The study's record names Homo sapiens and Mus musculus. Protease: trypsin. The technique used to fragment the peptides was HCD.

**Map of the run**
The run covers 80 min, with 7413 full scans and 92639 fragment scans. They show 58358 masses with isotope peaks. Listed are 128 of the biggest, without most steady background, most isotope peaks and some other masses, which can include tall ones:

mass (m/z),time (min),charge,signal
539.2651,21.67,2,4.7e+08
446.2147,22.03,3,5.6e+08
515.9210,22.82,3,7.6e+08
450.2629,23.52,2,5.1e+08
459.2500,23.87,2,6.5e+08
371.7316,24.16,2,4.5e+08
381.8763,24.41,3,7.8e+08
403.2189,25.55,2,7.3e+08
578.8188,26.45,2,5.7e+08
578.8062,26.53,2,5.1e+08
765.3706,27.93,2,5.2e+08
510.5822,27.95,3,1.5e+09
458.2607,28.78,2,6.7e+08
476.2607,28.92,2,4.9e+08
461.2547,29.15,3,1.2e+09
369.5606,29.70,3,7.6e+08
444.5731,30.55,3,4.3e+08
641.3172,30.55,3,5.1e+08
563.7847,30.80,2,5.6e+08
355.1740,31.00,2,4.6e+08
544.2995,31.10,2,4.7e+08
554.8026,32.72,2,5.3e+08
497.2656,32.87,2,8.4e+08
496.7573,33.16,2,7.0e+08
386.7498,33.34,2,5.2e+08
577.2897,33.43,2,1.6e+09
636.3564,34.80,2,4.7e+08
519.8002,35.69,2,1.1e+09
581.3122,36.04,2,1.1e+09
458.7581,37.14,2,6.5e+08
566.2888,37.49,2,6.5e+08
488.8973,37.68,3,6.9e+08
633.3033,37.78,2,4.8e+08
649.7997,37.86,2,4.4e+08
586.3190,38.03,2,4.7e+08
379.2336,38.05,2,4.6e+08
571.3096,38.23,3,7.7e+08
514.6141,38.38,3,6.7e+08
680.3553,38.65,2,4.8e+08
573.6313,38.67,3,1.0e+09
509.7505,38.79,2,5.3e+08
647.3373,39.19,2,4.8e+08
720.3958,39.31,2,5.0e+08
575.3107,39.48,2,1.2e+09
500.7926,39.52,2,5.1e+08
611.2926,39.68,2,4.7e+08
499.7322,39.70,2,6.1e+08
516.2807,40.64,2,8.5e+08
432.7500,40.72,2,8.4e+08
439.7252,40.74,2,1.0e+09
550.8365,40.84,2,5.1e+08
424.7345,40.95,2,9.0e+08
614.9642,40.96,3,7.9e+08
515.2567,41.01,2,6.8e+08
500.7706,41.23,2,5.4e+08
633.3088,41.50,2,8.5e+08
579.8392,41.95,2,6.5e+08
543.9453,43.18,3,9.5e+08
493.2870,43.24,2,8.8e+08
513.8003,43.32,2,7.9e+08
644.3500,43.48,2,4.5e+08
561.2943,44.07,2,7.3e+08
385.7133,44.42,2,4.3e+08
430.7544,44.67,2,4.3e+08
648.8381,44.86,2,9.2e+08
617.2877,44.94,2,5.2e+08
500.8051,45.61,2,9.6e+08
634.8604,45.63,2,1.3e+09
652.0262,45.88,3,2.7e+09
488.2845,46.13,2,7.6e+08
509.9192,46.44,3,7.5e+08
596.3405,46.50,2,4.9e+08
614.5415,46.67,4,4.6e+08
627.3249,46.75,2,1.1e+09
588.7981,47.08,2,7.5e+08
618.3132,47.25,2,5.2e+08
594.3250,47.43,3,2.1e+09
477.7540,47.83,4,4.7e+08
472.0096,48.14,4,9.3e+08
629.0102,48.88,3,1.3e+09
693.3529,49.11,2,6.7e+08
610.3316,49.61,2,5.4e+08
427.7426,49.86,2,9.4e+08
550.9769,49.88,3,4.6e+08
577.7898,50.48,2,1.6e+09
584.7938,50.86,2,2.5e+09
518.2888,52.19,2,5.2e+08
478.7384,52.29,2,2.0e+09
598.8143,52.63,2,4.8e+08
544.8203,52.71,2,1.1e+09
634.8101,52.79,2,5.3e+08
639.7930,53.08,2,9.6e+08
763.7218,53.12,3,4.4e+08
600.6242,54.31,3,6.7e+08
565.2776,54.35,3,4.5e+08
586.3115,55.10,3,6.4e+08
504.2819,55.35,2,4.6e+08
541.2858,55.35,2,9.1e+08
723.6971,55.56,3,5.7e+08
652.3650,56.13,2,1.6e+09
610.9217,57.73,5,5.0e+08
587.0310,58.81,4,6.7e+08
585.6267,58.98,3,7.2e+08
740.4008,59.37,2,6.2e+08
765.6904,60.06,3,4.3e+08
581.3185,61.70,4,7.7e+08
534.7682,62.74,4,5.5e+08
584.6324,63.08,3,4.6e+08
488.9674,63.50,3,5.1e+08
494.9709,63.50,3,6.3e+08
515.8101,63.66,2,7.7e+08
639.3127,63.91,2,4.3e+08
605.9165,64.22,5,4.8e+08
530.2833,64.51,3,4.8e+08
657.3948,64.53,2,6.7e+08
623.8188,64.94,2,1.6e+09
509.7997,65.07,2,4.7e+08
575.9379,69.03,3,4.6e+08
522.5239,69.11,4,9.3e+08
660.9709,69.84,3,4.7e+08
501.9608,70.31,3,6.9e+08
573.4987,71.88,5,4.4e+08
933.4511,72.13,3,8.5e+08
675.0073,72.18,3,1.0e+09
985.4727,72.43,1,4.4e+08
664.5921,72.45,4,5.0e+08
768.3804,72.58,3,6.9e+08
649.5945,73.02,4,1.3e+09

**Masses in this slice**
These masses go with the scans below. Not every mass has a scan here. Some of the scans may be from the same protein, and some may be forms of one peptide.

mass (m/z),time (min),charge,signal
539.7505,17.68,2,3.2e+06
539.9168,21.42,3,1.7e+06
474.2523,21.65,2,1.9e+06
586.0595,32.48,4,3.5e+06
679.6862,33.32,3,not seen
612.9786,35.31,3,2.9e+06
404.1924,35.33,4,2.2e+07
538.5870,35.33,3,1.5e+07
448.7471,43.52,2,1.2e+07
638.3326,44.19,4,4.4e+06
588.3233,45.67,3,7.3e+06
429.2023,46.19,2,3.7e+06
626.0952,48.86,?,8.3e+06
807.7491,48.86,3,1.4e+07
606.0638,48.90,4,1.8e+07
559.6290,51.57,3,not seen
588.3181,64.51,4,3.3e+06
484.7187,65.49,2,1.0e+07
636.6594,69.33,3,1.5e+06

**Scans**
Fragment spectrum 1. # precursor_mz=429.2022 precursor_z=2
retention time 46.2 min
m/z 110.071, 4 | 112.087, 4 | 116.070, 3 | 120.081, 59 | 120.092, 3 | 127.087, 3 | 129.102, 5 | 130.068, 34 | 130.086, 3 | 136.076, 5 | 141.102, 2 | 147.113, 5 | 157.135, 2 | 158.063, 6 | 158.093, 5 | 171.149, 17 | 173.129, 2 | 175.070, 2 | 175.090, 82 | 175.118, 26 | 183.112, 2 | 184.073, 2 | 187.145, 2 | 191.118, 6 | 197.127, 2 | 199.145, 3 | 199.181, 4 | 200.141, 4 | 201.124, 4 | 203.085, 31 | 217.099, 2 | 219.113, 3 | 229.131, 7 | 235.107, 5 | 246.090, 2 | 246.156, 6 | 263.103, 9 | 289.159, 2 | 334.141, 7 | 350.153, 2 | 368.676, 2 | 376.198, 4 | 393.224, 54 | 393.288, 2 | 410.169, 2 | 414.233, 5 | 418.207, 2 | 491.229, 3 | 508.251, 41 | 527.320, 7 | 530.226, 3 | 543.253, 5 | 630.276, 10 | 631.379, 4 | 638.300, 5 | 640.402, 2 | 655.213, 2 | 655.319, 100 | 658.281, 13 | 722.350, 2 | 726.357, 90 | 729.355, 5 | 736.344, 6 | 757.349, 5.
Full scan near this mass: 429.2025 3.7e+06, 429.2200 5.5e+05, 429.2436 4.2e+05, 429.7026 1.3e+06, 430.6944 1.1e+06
Hits: {"MAFDFAR": 0.99}
Explained peaks:
Imm-R-NH3	112.087
Imm-F	120.081
y1-NH3	158.093
a2	175.090
y1	175.118
internal AF-CO	191.118
b2	203.085
internal AF	219.113
y2-NH3	229.131
internal FD-CO	235.107
y2	246.156
internal FD	263.103
internal AFD	334.141
b3	350.153
y3-NH3	376.198
y3	393.224
internal FDF	410.169
y4-NH3	491.229
y4	508.251
y5	655.319
y6	726.357

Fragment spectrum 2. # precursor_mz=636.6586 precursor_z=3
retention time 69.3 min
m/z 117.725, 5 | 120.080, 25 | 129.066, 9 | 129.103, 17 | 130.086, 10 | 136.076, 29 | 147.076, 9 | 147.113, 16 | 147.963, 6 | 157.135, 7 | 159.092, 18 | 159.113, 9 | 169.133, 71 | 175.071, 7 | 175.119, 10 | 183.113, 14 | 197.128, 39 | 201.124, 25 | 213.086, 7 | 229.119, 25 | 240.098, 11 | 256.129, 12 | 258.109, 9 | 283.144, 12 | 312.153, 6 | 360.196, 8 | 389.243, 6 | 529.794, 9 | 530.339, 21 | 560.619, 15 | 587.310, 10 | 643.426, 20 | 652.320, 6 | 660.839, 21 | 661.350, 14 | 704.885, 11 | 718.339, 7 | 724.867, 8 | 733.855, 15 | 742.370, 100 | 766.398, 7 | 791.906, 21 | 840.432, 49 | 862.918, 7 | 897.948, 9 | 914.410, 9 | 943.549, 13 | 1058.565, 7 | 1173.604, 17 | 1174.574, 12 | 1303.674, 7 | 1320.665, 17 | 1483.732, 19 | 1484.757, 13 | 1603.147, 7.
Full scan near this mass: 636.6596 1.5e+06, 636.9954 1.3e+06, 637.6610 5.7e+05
Hits: {"IDPVYFDDNWLNRIK": 0.99}
Explained peaks:
Imm-F	120.080
y1-H2O	129.103
y1-NH3	130.086
Imm-Y	136.076
y1	147.113
Imm-W	159.092
internal PV-CO	169.133
internal PV	197.128
a2	201.124
internal DP	213.086
b2	229.119
internal DPV	312.153
y8^2+	529.794
y4	530.339
y9^2+	587.310
y5	643.426
y10-NH3^2+	652.320
y10^2+	660.839
y11-NH3^2+	733.855
y11^2+	742.370
y12^2+	791.906
y13^2+	840.432
y14^2+	897.948
y7	943.549
y8	1058.565
y9	1173.604
y10	1320.665
y11	1483.732

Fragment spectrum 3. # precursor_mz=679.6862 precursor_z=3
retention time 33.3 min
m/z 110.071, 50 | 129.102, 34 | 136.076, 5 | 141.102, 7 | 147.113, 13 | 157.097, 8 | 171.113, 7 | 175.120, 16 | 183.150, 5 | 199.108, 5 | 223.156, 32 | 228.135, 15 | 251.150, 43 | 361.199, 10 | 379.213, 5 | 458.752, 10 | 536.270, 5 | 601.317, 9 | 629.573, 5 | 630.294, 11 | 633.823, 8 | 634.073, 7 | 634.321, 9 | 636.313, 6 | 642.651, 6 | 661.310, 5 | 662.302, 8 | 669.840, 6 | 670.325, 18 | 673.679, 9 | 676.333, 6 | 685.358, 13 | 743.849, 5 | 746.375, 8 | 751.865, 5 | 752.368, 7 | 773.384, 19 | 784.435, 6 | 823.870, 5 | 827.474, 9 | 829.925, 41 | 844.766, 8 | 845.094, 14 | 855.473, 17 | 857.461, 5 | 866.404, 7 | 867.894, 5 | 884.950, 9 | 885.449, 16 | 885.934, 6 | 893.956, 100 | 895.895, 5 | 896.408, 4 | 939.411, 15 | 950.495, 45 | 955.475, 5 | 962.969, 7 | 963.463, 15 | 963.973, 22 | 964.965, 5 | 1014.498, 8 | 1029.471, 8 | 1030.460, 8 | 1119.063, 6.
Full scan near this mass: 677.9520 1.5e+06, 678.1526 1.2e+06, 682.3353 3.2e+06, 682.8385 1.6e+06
Hits: {"HLQISQEIGDRNGELTAR": 0.90}
Explained peaks:
Imm-H	110.071
internal IG	171.113
y1	175.120
a2	223.156
b2	251.150
b3-H2O	361.199
b3	379.213
y8^2+	458.752
y11^2+	601.317
prec-H2O^3+	673.679
y14^2+	773.384
y15^2+	829.925
y16-H2O^2+	884.950
y16-NH3^2+	885.449
y16^2+	893.956
y17^2+	950.495
y9-NH3	1014.498

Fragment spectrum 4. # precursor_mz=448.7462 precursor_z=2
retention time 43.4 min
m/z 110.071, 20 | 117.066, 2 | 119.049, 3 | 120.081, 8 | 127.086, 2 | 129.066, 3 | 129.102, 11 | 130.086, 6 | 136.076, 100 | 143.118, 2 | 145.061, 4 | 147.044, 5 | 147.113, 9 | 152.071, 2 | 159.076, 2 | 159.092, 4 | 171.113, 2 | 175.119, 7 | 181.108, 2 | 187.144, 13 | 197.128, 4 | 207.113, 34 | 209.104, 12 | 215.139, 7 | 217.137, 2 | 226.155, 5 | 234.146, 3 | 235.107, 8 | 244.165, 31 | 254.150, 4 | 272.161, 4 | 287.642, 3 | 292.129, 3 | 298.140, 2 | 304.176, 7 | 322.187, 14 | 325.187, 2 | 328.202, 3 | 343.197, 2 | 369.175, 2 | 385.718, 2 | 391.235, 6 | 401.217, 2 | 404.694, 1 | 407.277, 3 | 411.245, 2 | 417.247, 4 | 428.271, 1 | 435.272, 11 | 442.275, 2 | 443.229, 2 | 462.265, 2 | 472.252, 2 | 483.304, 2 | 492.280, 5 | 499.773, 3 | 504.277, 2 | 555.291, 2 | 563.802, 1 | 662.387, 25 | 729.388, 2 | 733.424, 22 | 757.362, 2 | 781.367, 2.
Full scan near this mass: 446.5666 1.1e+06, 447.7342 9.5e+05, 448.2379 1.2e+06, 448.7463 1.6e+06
Hits: {"YAGLTFPK": 0.99}
Explained peaks:
Imm-F	120.081
internal AG	129.066
y1-H2O	129.102
y1-NH3	130.086
Imm-Y	136.076
internal GL-CO	143.118
y1	147.113
internal GL	171.113
internal LT-CO	187.144
internal LT-H2O	197.128
a2	207.113
internal LT	215.139
y2-H2O	226.155
b2	235.107
y2	244.165
internal GLT-H2O	254.150
internal GLT	272.161
b3	292.129
internal AGLT	343.197
y3	391.235
y4	492.280
y6	662.387
y7	733.424

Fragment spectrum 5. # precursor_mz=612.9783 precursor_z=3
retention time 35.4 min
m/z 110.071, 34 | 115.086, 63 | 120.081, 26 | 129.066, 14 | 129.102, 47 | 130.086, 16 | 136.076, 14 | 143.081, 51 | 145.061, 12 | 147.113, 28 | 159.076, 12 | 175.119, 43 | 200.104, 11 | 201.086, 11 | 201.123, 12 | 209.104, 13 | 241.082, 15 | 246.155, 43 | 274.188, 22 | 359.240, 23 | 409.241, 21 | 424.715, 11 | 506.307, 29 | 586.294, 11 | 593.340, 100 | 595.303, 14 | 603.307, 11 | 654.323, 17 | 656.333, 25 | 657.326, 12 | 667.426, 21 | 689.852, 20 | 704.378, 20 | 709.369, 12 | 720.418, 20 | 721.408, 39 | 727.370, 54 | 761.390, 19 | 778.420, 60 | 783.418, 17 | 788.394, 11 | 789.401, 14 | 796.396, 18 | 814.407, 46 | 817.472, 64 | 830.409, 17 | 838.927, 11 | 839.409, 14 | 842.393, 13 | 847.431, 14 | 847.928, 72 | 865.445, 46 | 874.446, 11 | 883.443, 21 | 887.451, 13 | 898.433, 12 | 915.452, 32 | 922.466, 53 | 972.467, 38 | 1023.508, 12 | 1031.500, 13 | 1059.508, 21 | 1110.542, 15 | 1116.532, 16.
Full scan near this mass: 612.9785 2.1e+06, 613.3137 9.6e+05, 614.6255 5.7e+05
Hits: {"AAEDRLASTGSGQSFLAR": 0.99}
Explained peaks:
a2	115.086
Imm-F	120.081
b2	143.081
internal GS	145.061
internal AS	159.076
y1	175.119
internal AE	201.086
y2	246.155
y3	359.240
y8-NH3^2+	424.715
y4	506.307
y5	593.340
b6	656.333
y6-NH3	704.378
b7-H2O	709.369
y6	721.408
b7	727.370
y7-NH3	761.390
y7	778.420
y15^2+	783.418
b16^2+	796.396
b8	814.407
y16-H2O^2+	838.927
y16-NH3^2+	839.409
y8-H2O	847.431
y16^2+	847.928
y8	865.445
y17-H2O^2+	874.446
y17^2+	883.443
a9	887.451
b9-NH3	898.433
b9	915.452
y9	922.466
b10	972.467
y10	1023.508
b11	1059.508
y11	1110.542
b12	1116.532

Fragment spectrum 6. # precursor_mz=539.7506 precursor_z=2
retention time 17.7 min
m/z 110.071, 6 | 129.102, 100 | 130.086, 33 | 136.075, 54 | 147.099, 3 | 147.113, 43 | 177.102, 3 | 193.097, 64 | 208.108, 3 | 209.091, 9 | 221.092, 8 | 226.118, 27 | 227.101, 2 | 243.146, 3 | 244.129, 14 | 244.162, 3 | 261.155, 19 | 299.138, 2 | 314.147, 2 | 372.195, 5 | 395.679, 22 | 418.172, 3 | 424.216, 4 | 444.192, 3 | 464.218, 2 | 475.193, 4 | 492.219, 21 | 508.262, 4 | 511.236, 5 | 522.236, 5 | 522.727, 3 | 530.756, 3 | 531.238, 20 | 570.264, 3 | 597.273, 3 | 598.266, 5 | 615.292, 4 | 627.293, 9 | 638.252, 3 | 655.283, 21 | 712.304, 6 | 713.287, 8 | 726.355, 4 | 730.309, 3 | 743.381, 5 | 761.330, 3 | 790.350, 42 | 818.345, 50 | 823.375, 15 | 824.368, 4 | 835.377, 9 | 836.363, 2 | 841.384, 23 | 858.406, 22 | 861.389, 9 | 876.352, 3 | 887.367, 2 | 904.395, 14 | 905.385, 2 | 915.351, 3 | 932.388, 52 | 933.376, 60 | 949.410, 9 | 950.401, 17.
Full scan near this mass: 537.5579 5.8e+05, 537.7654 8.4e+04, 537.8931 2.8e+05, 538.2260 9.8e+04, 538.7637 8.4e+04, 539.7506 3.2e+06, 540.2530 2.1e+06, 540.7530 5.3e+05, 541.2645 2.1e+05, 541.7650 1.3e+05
Hits: {"GYDRYYNK": 0.99}
Explained peaks:
y1-H2O	129.102
y1-NH3	130.086
Imm-Y	136.075
y1	147.113
a2	193.097
b2	221.092
y2-H2O	243.146
y2-NH3	244.129
y2	261.155
y5^2+	372.195
y3	424.216
b4-NH3	475.193
b4	492.219
y7^2+	511.236
prec-NH3^2+	531.238
internal RYYN	597.273
b5-NH3	638.252
b5	655.283
y5-NH3	726.355
y5	743.381
a6	790.350
b6	818.345
y6-NH3	841.384
y6	858.406
a7	904.395
b7	932.388

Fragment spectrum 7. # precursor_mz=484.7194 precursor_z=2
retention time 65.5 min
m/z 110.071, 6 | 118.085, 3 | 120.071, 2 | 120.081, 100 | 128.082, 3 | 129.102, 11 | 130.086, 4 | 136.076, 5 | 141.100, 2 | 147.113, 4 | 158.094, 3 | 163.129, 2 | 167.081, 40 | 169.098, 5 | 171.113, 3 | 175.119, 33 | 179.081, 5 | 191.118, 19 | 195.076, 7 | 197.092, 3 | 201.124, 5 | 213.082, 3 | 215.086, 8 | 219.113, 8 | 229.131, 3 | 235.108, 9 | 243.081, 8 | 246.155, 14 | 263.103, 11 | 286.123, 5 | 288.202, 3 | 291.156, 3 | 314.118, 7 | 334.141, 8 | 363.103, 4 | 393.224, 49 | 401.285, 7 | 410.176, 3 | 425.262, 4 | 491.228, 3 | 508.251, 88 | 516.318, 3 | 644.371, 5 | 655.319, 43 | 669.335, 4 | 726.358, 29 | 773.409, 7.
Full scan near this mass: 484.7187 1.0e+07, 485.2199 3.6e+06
Compared with scan 1, the neutral mass is about 111.03 Da heavier. Shared peaks include that scan's y1, y2, y3, y4, y5 and y6. Moved by the same mass: scan 1's b2 to 314.118 (b3 here).
Hits: {"[Gln->pyro-Glu]-QMAFDFAR": 0.99}
Explained peaks:
Imm-F	120.081
y1-NH3	158.094
y1	175.119
internal AF-CO	191.118
a2	215.086
internal AF	219.113
y2-NH3	229.131
internal FD-CO	235.108
b2	243.081
y2	246.155
internal FD	263.103
a3	286.123
b3	314.118
internal AFD	334.141
y3	393.224
y4-NH3	491.228
y4	508.251
y5	655.319
y6	726.358

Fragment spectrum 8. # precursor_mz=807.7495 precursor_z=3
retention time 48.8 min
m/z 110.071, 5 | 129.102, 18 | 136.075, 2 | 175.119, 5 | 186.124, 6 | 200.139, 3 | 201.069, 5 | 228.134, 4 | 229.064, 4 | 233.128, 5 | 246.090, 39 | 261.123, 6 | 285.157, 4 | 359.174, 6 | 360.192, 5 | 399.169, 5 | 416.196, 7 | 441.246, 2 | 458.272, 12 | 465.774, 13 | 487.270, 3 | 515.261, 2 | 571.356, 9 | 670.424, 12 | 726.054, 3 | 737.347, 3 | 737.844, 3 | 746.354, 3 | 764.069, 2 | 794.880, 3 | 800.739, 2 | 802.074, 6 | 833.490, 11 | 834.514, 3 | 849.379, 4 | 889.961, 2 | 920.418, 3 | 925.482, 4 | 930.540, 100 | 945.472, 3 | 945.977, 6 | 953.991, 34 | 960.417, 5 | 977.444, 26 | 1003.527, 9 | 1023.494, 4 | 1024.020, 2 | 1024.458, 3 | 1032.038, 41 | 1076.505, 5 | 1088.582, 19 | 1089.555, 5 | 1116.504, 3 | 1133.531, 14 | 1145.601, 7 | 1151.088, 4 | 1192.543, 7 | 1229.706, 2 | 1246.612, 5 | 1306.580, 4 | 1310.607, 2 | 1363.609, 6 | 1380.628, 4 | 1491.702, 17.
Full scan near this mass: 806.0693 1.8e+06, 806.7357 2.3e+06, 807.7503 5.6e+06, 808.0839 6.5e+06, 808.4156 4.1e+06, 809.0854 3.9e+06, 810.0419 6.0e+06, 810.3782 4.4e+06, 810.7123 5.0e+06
Hits: {"MNLGVGAYRDDNGKPYVLPSVR": 0.99}
Explained peaks:
Imm-Y	136.075
y1	175.119
internal GK	186.124
internal NL-CO	200.139
internal NL	228.134
b2-NH3	229.064
internal PY-CO	233.128
b2	246.090
internal PY	261.123
internal NLG	285.157
b3	359.174
internal PYV	360.192
b4-NH3	399.169
b4	416.196
y4-NH3	441.246
y4	458.272
y8^2+	465.774
a5	487.270
b5	515.261
y5	571.356
y6	670.424
y20^3+	726.054
b14-H2O^2+	737.347
b14-NH3^2+	737.844
b14^2+	746.354
y21^3+	764.069
b15^2+	794.880
prec-NH3^3+	802.074
y7	833.490
y15^2+	889.961
y16^2+	925.482
y8	930.540
y17^2+	953.991
y18^2+	1003.527
y19^2+	1032.038
y20^2+	1088.582
y21^2+	1145.601
b11	1192.543
y11	1229.706
b12	1306.580
b13	1363.609
b14	1491.702

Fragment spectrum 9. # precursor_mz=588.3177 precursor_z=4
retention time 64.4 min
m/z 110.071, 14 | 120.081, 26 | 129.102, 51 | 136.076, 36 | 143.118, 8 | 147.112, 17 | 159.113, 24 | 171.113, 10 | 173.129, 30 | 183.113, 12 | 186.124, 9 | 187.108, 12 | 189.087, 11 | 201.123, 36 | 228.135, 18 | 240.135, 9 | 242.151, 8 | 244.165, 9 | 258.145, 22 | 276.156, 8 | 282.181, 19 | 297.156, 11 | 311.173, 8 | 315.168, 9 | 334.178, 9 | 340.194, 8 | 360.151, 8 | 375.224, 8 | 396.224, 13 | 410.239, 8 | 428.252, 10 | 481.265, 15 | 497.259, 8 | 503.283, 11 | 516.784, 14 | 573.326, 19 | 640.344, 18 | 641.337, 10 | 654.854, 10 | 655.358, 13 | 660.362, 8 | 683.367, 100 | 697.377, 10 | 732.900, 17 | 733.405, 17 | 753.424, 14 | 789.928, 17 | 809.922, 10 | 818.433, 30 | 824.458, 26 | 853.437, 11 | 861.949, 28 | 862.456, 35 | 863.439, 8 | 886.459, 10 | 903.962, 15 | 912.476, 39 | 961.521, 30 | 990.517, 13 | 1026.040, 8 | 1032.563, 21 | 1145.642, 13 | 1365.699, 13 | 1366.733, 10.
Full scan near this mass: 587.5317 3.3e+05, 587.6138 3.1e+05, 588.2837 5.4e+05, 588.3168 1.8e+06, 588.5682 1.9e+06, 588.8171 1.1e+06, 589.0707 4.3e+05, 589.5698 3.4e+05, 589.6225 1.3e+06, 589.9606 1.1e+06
Hits: {"ISVAGVTSGNVGYLAHAIHQVT[Formyl]K": 0.90}
Explained peaks:
Imm-H	110.071
y1-H2O	129.102
Imm-Y	136.076
internal VA-CO	143.118
y1	147.112
internal SV-CO	159.113
internal VA	171.113
a2	173.129
b2-H2O	183.113
internal SV	187.108
internal TS	189.087
b2	201.123
internal QV	228.135
y2-H2O	258.145
y2	276.156
b3-H2O	282.181
internal SVAG	315.168
internal GYL	334.178
internal TSGN	360.151
y3	375.224
b5-H2O	410.239
b5	428.252
y8^2+	481.265
y4	503.283
y9^2+	516.784
y10^2+	573.326
y5	640.344
y11^2+	654.854
y11^2+ isotope	655.358
y12^2+	683.367
y13^2+	732.900
y13^2+ isotope	733.405
y6	753.424
y14^2+	789.928
y15-NH3^2+	809.922
y15^2+	818.433
y7	824.458
y16-NH3^2+	853.437
y16^2+	861.949
y16^2+ isotope	862.456
b10	886.459
y17-NH3^2+	903.962
y17^2+	912.476
y8	961.521
y19^2+	990.517
y20^2+	1026.040
y9	1032.563
y10	1145.642

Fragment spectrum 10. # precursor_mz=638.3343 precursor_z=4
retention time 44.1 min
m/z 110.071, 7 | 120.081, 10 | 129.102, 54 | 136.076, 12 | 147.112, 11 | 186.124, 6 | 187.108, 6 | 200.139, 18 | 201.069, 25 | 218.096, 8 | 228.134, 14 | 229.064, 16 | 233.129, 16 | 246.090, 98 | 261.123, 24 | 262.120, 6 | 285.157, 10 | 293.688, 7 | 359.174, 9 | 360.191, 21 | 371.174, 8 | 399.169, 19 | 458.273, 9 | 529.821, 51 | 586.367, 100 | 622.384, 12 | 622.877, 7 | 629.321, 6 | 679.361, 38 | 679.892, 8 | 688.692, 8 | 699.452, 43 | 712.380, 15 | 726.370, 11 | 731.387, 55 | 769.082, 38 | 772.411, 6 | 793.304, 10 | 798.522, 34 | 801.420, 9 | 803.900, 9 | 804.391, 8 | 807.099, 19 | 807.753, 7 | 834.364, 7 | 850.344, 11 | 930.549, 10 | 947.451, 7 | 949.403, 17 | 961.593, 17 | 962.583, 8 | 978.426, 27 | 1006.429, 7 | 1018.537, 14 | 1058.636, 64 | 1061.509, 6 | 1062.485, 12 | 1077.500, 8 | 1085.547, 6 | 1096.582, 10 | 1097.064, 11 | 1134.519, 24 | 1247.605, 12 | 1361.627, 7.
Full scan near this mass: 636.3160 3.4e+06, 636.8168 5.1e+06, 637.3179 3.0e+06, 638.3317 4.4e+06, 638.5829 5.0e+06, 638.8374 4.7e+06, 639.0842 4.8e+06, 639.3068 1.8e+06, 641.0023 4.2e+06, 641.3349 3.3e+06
Relative to scan 8, this peptide measures about 129.08 Da heavier. Recurring here: scan 8's b2 and b3. Moved by the same mass, divided by the ion's charge: scan 8's y17^2+ to 1018.537 (y18^2+ here), y19^2+ to 1096.582 (y20^2+ here), y20^3+ to 769.082 (y21^3+ here), y21^3+ to 807.099 (y22^3+ here).
Hits: {"MNLGVGAYRDDN[Deamidated]GKPYVLPSVRK": 0.95}
Explained peaks:
y1-H2O	129.102
Imm-Y	136.076
y1	147.112
internal GK	186.124
internal SV	187.108
internal NL-CO	200.139
a2	218.096
internal NL	228.134
b2-NH3	229.064
internal PY-CO	233.129
b2	246.090
internal PY	261.123
internal NLG	285.157
y5^2+	293.688
b3	359.174
internal PYV	360.191
b4-NH3	399.169
y9^2+	529.821
y5	586.367
y11^2+	622.384
y18^3+	679.361
y12^2+	679.892
y6	699.452
y19^3+	712.380
y20^3+	731.387
y21^3+	769.082
y7	798.522
y22^3+	807.099
y8	961.593
y18^2+	1018.537
y9	1058.636
b10	1077.500
y20^2+	1096.582

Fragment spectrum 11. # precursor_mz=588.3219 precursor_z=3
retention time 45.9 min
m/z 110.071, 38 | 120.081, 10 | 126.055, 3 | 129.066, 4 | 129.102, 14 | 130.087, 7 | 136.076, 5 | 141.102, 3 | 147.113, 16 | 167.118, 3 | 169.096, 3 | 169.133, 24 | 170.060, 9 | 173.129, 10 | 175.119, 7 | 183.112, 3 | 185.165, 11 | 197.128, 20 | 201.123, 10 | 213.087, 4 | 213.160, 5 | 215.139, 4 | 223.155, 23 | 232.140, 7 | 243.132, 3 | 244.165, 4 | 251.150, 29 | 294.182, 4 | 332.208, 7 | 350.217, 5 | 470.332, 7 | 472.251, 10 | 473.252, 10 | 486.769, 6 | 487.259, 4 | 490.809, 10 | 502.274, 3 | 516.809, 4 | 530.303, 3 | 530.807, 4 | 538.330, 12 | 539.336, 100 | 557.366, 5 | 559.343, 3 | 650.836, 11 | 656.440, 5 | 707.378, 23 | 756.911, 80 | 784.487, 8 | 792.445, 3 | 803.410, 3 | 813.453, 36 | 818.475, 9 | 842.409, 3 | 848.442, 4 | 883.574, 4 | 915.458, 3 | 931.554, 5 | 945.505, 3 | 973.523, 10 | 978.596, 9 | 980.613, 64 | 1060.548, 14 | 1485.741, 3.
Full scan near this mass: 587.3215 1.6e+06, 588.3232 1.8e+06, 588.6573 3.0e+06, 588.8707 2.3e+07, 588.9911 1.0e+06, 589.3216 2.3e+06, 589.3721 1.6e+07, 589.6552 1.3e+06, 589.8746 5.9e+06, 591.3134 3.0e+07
Hits: {"HLVIAQELADRVGEGR": 0.90}
Explained peaks:
Imm-H	110.071
y1	175.119
a2	223.155
y2	232.140
b2	251.150
b3-H2O	332.208
b3	350.217
y9^2+	486.769
y12^2+	650.836
y13^2+	707.378
y14^2+	756.911
y15^2+	813.453
y8-NH3	842.409
Probable co-eluting peptide: VPPVQVSPLIK (2+), giving y1 147.113, b2 197.128, b3 294.182, y4 470.332, y5 557.366, y9 980.613

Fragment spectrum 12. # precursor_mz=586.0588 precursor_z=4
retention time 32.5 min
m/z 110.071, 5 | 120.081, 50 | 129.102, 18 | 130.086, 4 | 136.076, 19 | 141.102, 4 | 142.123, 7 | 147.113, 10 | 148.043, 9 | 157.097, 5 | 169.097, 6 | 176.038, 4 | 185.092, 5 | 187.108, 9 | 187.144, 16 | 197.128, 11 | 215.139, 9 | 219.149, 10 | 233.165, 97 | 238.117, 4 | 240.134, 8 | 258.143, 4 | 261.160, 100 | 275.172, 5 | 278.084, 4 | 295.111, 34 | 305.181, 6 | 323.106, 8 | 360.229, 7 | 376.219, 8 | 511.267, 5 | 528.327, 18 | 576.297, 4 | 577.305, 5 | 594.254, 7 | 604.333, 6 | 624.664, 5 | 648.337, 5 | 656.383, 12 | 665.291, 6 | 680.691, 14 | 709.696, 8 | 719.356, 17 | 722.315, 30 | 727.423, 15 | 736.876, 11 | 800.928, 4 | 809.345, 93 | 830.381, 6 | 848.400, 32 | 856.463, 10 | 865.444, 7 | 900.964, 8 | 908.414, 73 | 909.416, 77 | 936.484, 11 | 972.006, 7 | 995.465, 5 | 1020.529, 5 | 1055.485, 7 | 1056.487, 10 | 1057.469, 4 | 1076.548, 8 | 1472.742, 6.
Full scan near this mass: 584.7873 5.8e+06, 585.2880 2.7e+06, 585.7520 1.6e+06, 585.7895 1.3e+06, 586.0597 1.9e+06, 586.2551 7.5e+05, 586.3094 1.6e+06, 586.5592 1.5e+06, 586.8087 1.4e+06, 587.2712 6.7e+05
Hits: {"LTSPAAAEKPDLAGYEAQGARPK": 0.99}
Explained peaks:
y1-H2O	129.102
y1-NH3	130.086
Imm-Y	136.076
y1	147.113
a2	187.144
b2-H2O	197.128
b2	215.139
internal PAA	240.134
y5	528.327
y16^3+	577.305
y18^3+	624.664
y19^3+	648.337
y6	656.383
y20^3+	680.691
y21^3+	709.696
y7	727.423
y14^2+	736.876
y15^2+	800.928
y8	856.463
y16^2+	865.444
y17^2+	900.964
y18^2+	936.484
y19^2+	972.006
y20^2+	1020.529
y10	1076.548
y14	1472.742

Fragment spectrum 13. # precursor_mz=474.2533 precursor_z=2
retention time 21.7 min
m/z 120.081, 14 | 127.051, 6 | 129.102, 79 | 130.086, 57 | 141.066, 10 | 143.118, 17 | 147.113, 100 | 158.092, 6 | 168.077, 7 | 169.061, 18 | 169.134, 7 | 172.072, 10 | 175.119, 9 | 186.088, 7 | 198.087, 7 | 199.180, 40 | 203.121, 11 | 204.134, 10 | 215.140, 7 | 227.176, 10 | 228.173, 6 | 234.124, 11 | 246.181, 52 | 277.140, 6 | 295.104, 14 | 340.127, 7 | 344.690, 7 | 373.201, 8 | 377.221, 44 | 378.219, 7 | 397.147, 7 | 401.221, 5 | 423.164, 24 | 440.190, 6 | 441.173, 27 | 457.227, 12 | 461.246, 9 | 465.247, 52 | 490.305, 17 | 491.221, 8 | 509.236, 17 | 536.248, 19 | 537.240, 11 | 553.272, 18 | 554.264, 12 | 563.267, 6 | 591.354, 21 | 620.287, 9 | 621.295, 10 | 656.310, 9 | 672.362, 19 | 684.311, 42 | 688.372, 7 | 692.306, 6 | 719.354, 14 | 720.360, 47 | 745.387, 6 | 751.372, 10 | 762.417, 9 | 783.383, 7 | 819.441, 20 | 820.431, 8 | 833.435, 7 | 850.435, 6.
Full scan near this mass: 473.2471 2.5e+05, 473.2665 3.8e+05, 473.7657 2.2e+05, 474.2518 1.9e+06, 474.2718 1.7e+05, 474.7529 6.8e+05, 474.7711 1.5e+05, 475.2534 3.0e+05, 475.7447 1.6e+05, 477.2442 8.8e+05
Hits: {"QGGNTLMVK": 0.99}
Explained peaks:
y1-H2O	129.102
y1-NH3	130.086
y1	147.113
a2	158.092
b2-H2O	168.077
b2-NH3	169.061
internal GN	172.072
b2	186.088
internal TL	215.140
y2-H2O	228.173
y2	246.181
b4-NH3	340.127
y6-NH3^2+	344.690
y7-NH3^2+	373.201
y3	377.221
y8-H2O^2+	401.221
b5-H2O	440.190
b5-NH3	441.173
prec-H2O^2+	465.247
y4	490.305
b6-H2O	553.272
y5	591.354
b7-H2O	684.311
y6-NH3	688.372
y7-NH3	745.387
y7	762.417
b8-H2O	783.383
y8	819.441

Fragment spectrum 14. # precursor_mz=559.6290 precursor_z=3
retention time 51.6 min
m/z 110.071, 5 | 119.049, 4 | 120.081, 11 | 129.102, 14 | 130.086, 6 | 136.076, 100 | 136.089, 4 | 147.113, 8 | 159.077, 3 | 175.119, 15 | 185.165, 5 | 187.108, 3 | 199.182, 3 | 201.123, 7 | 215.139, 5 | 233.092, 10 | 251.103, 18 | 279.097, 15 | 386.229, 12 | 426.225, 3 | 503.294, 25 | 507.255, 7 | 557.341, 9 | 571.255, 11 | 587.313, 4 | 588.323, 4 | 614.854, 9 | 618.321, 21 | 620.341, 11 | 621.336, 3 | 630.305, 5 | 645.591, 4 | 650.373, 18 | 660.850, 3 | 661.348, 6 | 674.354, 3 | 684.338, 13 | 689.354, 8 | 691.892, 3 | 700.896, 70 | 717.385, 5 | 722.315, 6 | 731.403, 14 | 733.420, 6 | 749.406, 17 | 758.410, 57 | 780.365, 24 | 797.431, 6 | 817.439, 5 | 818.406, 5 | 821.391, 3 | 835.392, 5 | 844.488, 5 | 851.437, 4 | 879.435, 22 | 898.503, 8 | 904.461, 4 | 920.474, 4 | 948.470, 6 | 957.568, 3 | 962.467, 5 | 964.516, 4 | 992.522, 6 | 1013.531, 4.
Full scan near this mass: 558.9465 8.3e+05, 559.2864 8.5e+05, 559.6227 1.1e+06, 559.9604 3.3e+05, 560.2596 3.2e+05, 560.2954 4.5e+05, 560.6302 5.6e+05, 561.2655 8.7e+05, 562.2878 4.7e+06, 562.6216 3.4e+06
Hits: {"YYRAPEVILGM[Oxidation]GYK selected as M+1": 0.60}
Explained peaks:
y1-H2O	129.102
y1-NH3	130.086
Imm-Y	136.076
y1	147.113
y5-CH4SO	507.255
y5	571.255
y6-CH4SO	620.341
y6	684.338
y7-CH4SO	733.420
b6	780.365
y7	797.431
a7	851.437
b7	879.435
b8	992.522

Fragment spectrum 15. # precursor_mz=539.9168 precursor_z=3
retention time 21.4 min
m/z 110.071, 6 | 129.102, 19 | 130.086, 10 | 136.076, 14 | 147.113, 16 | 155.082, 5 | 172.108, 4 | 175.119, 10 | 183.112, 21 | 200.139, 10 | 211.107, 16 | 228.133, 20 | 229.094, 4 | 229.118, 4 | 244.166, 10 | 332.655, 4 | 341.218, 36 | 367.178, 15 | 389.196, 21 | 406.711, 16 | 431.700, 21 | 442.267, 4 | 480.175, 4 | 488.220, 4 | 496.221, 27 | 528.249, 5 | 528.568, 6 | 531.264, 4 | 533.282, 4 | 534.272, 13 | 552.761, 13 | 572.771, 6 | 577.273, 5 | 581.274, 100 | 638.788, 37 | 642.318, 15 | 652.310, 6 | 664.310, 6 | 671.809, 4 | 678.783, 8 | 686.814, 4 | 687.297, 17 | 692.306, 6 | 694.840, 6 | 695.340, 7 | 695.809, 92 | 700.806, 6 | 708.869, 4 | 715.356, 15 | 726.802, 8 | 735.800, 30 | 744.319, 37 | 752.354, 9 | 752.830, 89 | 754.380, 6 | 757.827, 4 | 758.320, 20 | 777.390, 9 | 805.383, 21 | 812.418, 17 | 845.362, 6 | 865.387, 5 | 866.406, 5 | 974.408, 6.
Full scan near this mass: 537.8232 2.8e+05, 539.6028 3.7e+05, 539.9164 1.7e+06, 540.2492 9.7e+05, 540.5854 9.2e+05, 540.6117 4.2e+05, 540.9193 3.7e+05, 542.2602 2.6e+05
Hits: {"LNNDGLEEARNC[Carbamidomethyl]GR": 0.99}
Explained peaks:
y1	175.119
a2	200.139
b2-NH3	211.107
b2	228.133
internal NN	229.094
y6^2+	367.178
y7^2+	431.700
y8^2+	496.221
y9^2+	552.761
y10^2+	581.274
y11^2+	638.788
y12-NH3^2+	687.297
y12^2+	695.809
y13-NH3^2+	744.319
y13^2+	752.830
y7-NH3	845.362
y8-NH3	974.408

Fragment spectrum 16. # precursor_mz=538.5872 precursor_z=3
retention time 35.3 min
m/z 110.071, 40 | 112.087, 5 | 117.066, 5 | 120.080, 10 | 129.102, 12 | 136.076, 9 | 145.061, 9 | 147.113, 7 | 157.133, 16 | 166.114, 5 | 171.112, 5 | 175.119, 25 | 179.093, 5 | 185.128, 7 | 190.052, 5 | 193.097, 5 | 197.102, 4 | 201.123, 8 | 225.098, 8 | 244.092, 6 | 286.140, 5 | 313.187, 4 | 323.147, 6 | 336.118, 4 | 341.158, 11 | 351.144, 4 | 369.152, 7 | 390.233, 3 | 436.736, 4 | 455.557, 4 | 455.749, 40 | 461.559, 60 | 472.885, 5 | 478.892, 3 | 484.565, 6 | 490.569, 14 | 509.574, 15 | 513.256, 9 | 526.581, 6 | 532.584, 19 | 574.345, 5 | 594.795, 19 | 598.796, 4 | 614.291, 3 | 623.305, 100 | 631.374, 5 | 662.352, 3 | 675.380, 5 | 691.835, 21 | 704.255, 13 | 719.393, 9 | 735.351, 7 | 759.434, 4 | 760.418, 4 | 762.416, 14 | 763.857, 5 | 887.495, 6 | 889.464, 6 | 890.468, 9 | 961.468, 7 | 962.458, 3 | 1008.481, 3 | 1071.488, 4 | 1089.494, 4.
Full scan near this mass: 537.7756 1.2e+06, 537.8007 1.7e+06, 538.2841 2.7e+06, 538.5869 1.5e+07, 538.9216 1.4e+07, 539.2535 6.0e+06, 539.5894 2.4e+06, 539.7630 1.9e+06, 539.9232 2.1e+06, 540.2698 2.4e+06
Hits: {"SGSHGYDMSTFIRR": 0.99}
Explained peaks:
Imm-H	110.071
Imm-R-NH3	112.087
a2	117.066
Imm-F	120.080
Imm-Y	136.076
b2	145.061
y2^2+	166.114
y1	175.119
internal SH-CO	197.102
internal SH	225.098
internal GYD	336.118
a4	341.158
b4-H2O	351.144
b4	369.152
y6^2+	390.233
y7^2+	455.749
y11^3+	461.559
y12^3+	490.569
y13^3+	509.574
prec-H2O^3+	532.584
y4-NH3	574.345
y9^2+	594.795
y10^2+	623.305
y11^2+	691.835
y12^2+	735.351
y13^2+	763.857

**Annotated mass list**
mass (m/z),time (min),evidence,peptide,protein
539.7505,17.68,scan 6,GYDRYYNK,Atp5mf
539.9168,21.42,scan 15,LNNDGLEEARNC[Carbamidomethyl]GR,Bpgm
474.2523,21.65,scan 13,QGGNTLMVK,Shank1
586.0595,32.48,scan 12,LTSPAAAEKPDLAGYEAQGARPK,Gpsm1
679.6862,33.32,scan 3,HLQISQEIGDRNGELTAR,Gpsm1
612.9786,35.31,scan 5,AAEDRLASTGSGQSFLAR,Hook3
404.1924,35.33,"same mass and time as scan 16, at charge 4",SGSHGYDMSTFIRR,Snap91
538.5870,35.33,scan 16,SGSHGYDMSTFIRR,Snap91
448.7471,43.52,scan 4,YAGLTFPK,Mapk10
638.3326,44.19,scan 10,MNLGVGAYRDDN[Deamidated]GKPYVLPSVRK,Got2
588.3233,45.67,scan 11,HLVIAQELADRVGEGR,Gpsm1
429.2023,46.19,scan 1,MAFDFAR,Snap91
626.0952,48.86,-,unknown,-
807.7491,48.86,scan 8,MNLGVGAYRDDNGKPYVLPSVR,Got2
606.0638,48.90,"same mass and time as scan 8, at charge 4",MNLGVGAYRDDNGKPYVLPSVR,Got2
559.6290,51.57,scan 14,YYRAPEVILGM[Oxidation]GYK selected as M+1 (uncertain),"Mapk10 (or a close relative), if the peptide is right"
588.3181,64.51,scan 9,ISVAGVTSGNVGYLAHAIHQVT[Formyl]K,Got2
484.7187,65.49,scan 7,[Gln->pyro-Glu]-QMAFDFAR,Snap91
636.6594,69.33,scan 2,IDPVYFDDNWLNRIK,Hook3

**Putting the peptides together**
- Scans 1, 7 and 16: 3 peptides of Clathrin coat assembly protein AP180 (Snap91, Q61548). These scans cover residues 113-126 and 140-147 of its 901 residues.
- Scans 2 and 5: 2 peptides of Protein Hook homolog 3 (Hook3, Q8BUK6). These scans cover residues 48-62 and 680-697 of its 718 residues.
- Scans 3, 11 and 12: 3 peptides of G-protein-signaling modulator 1 (Gpsm1, Q6IR34). These scans cover residues 312-327, 352-369 and 382-404 of its 673 residues.
- Scans 8, 9 and 10: 3 peptides of Aspartate aminotransferase, mitochondrial (Got2, P05202). These scans cover residues 60-82 and 408-430 of its 430 residues.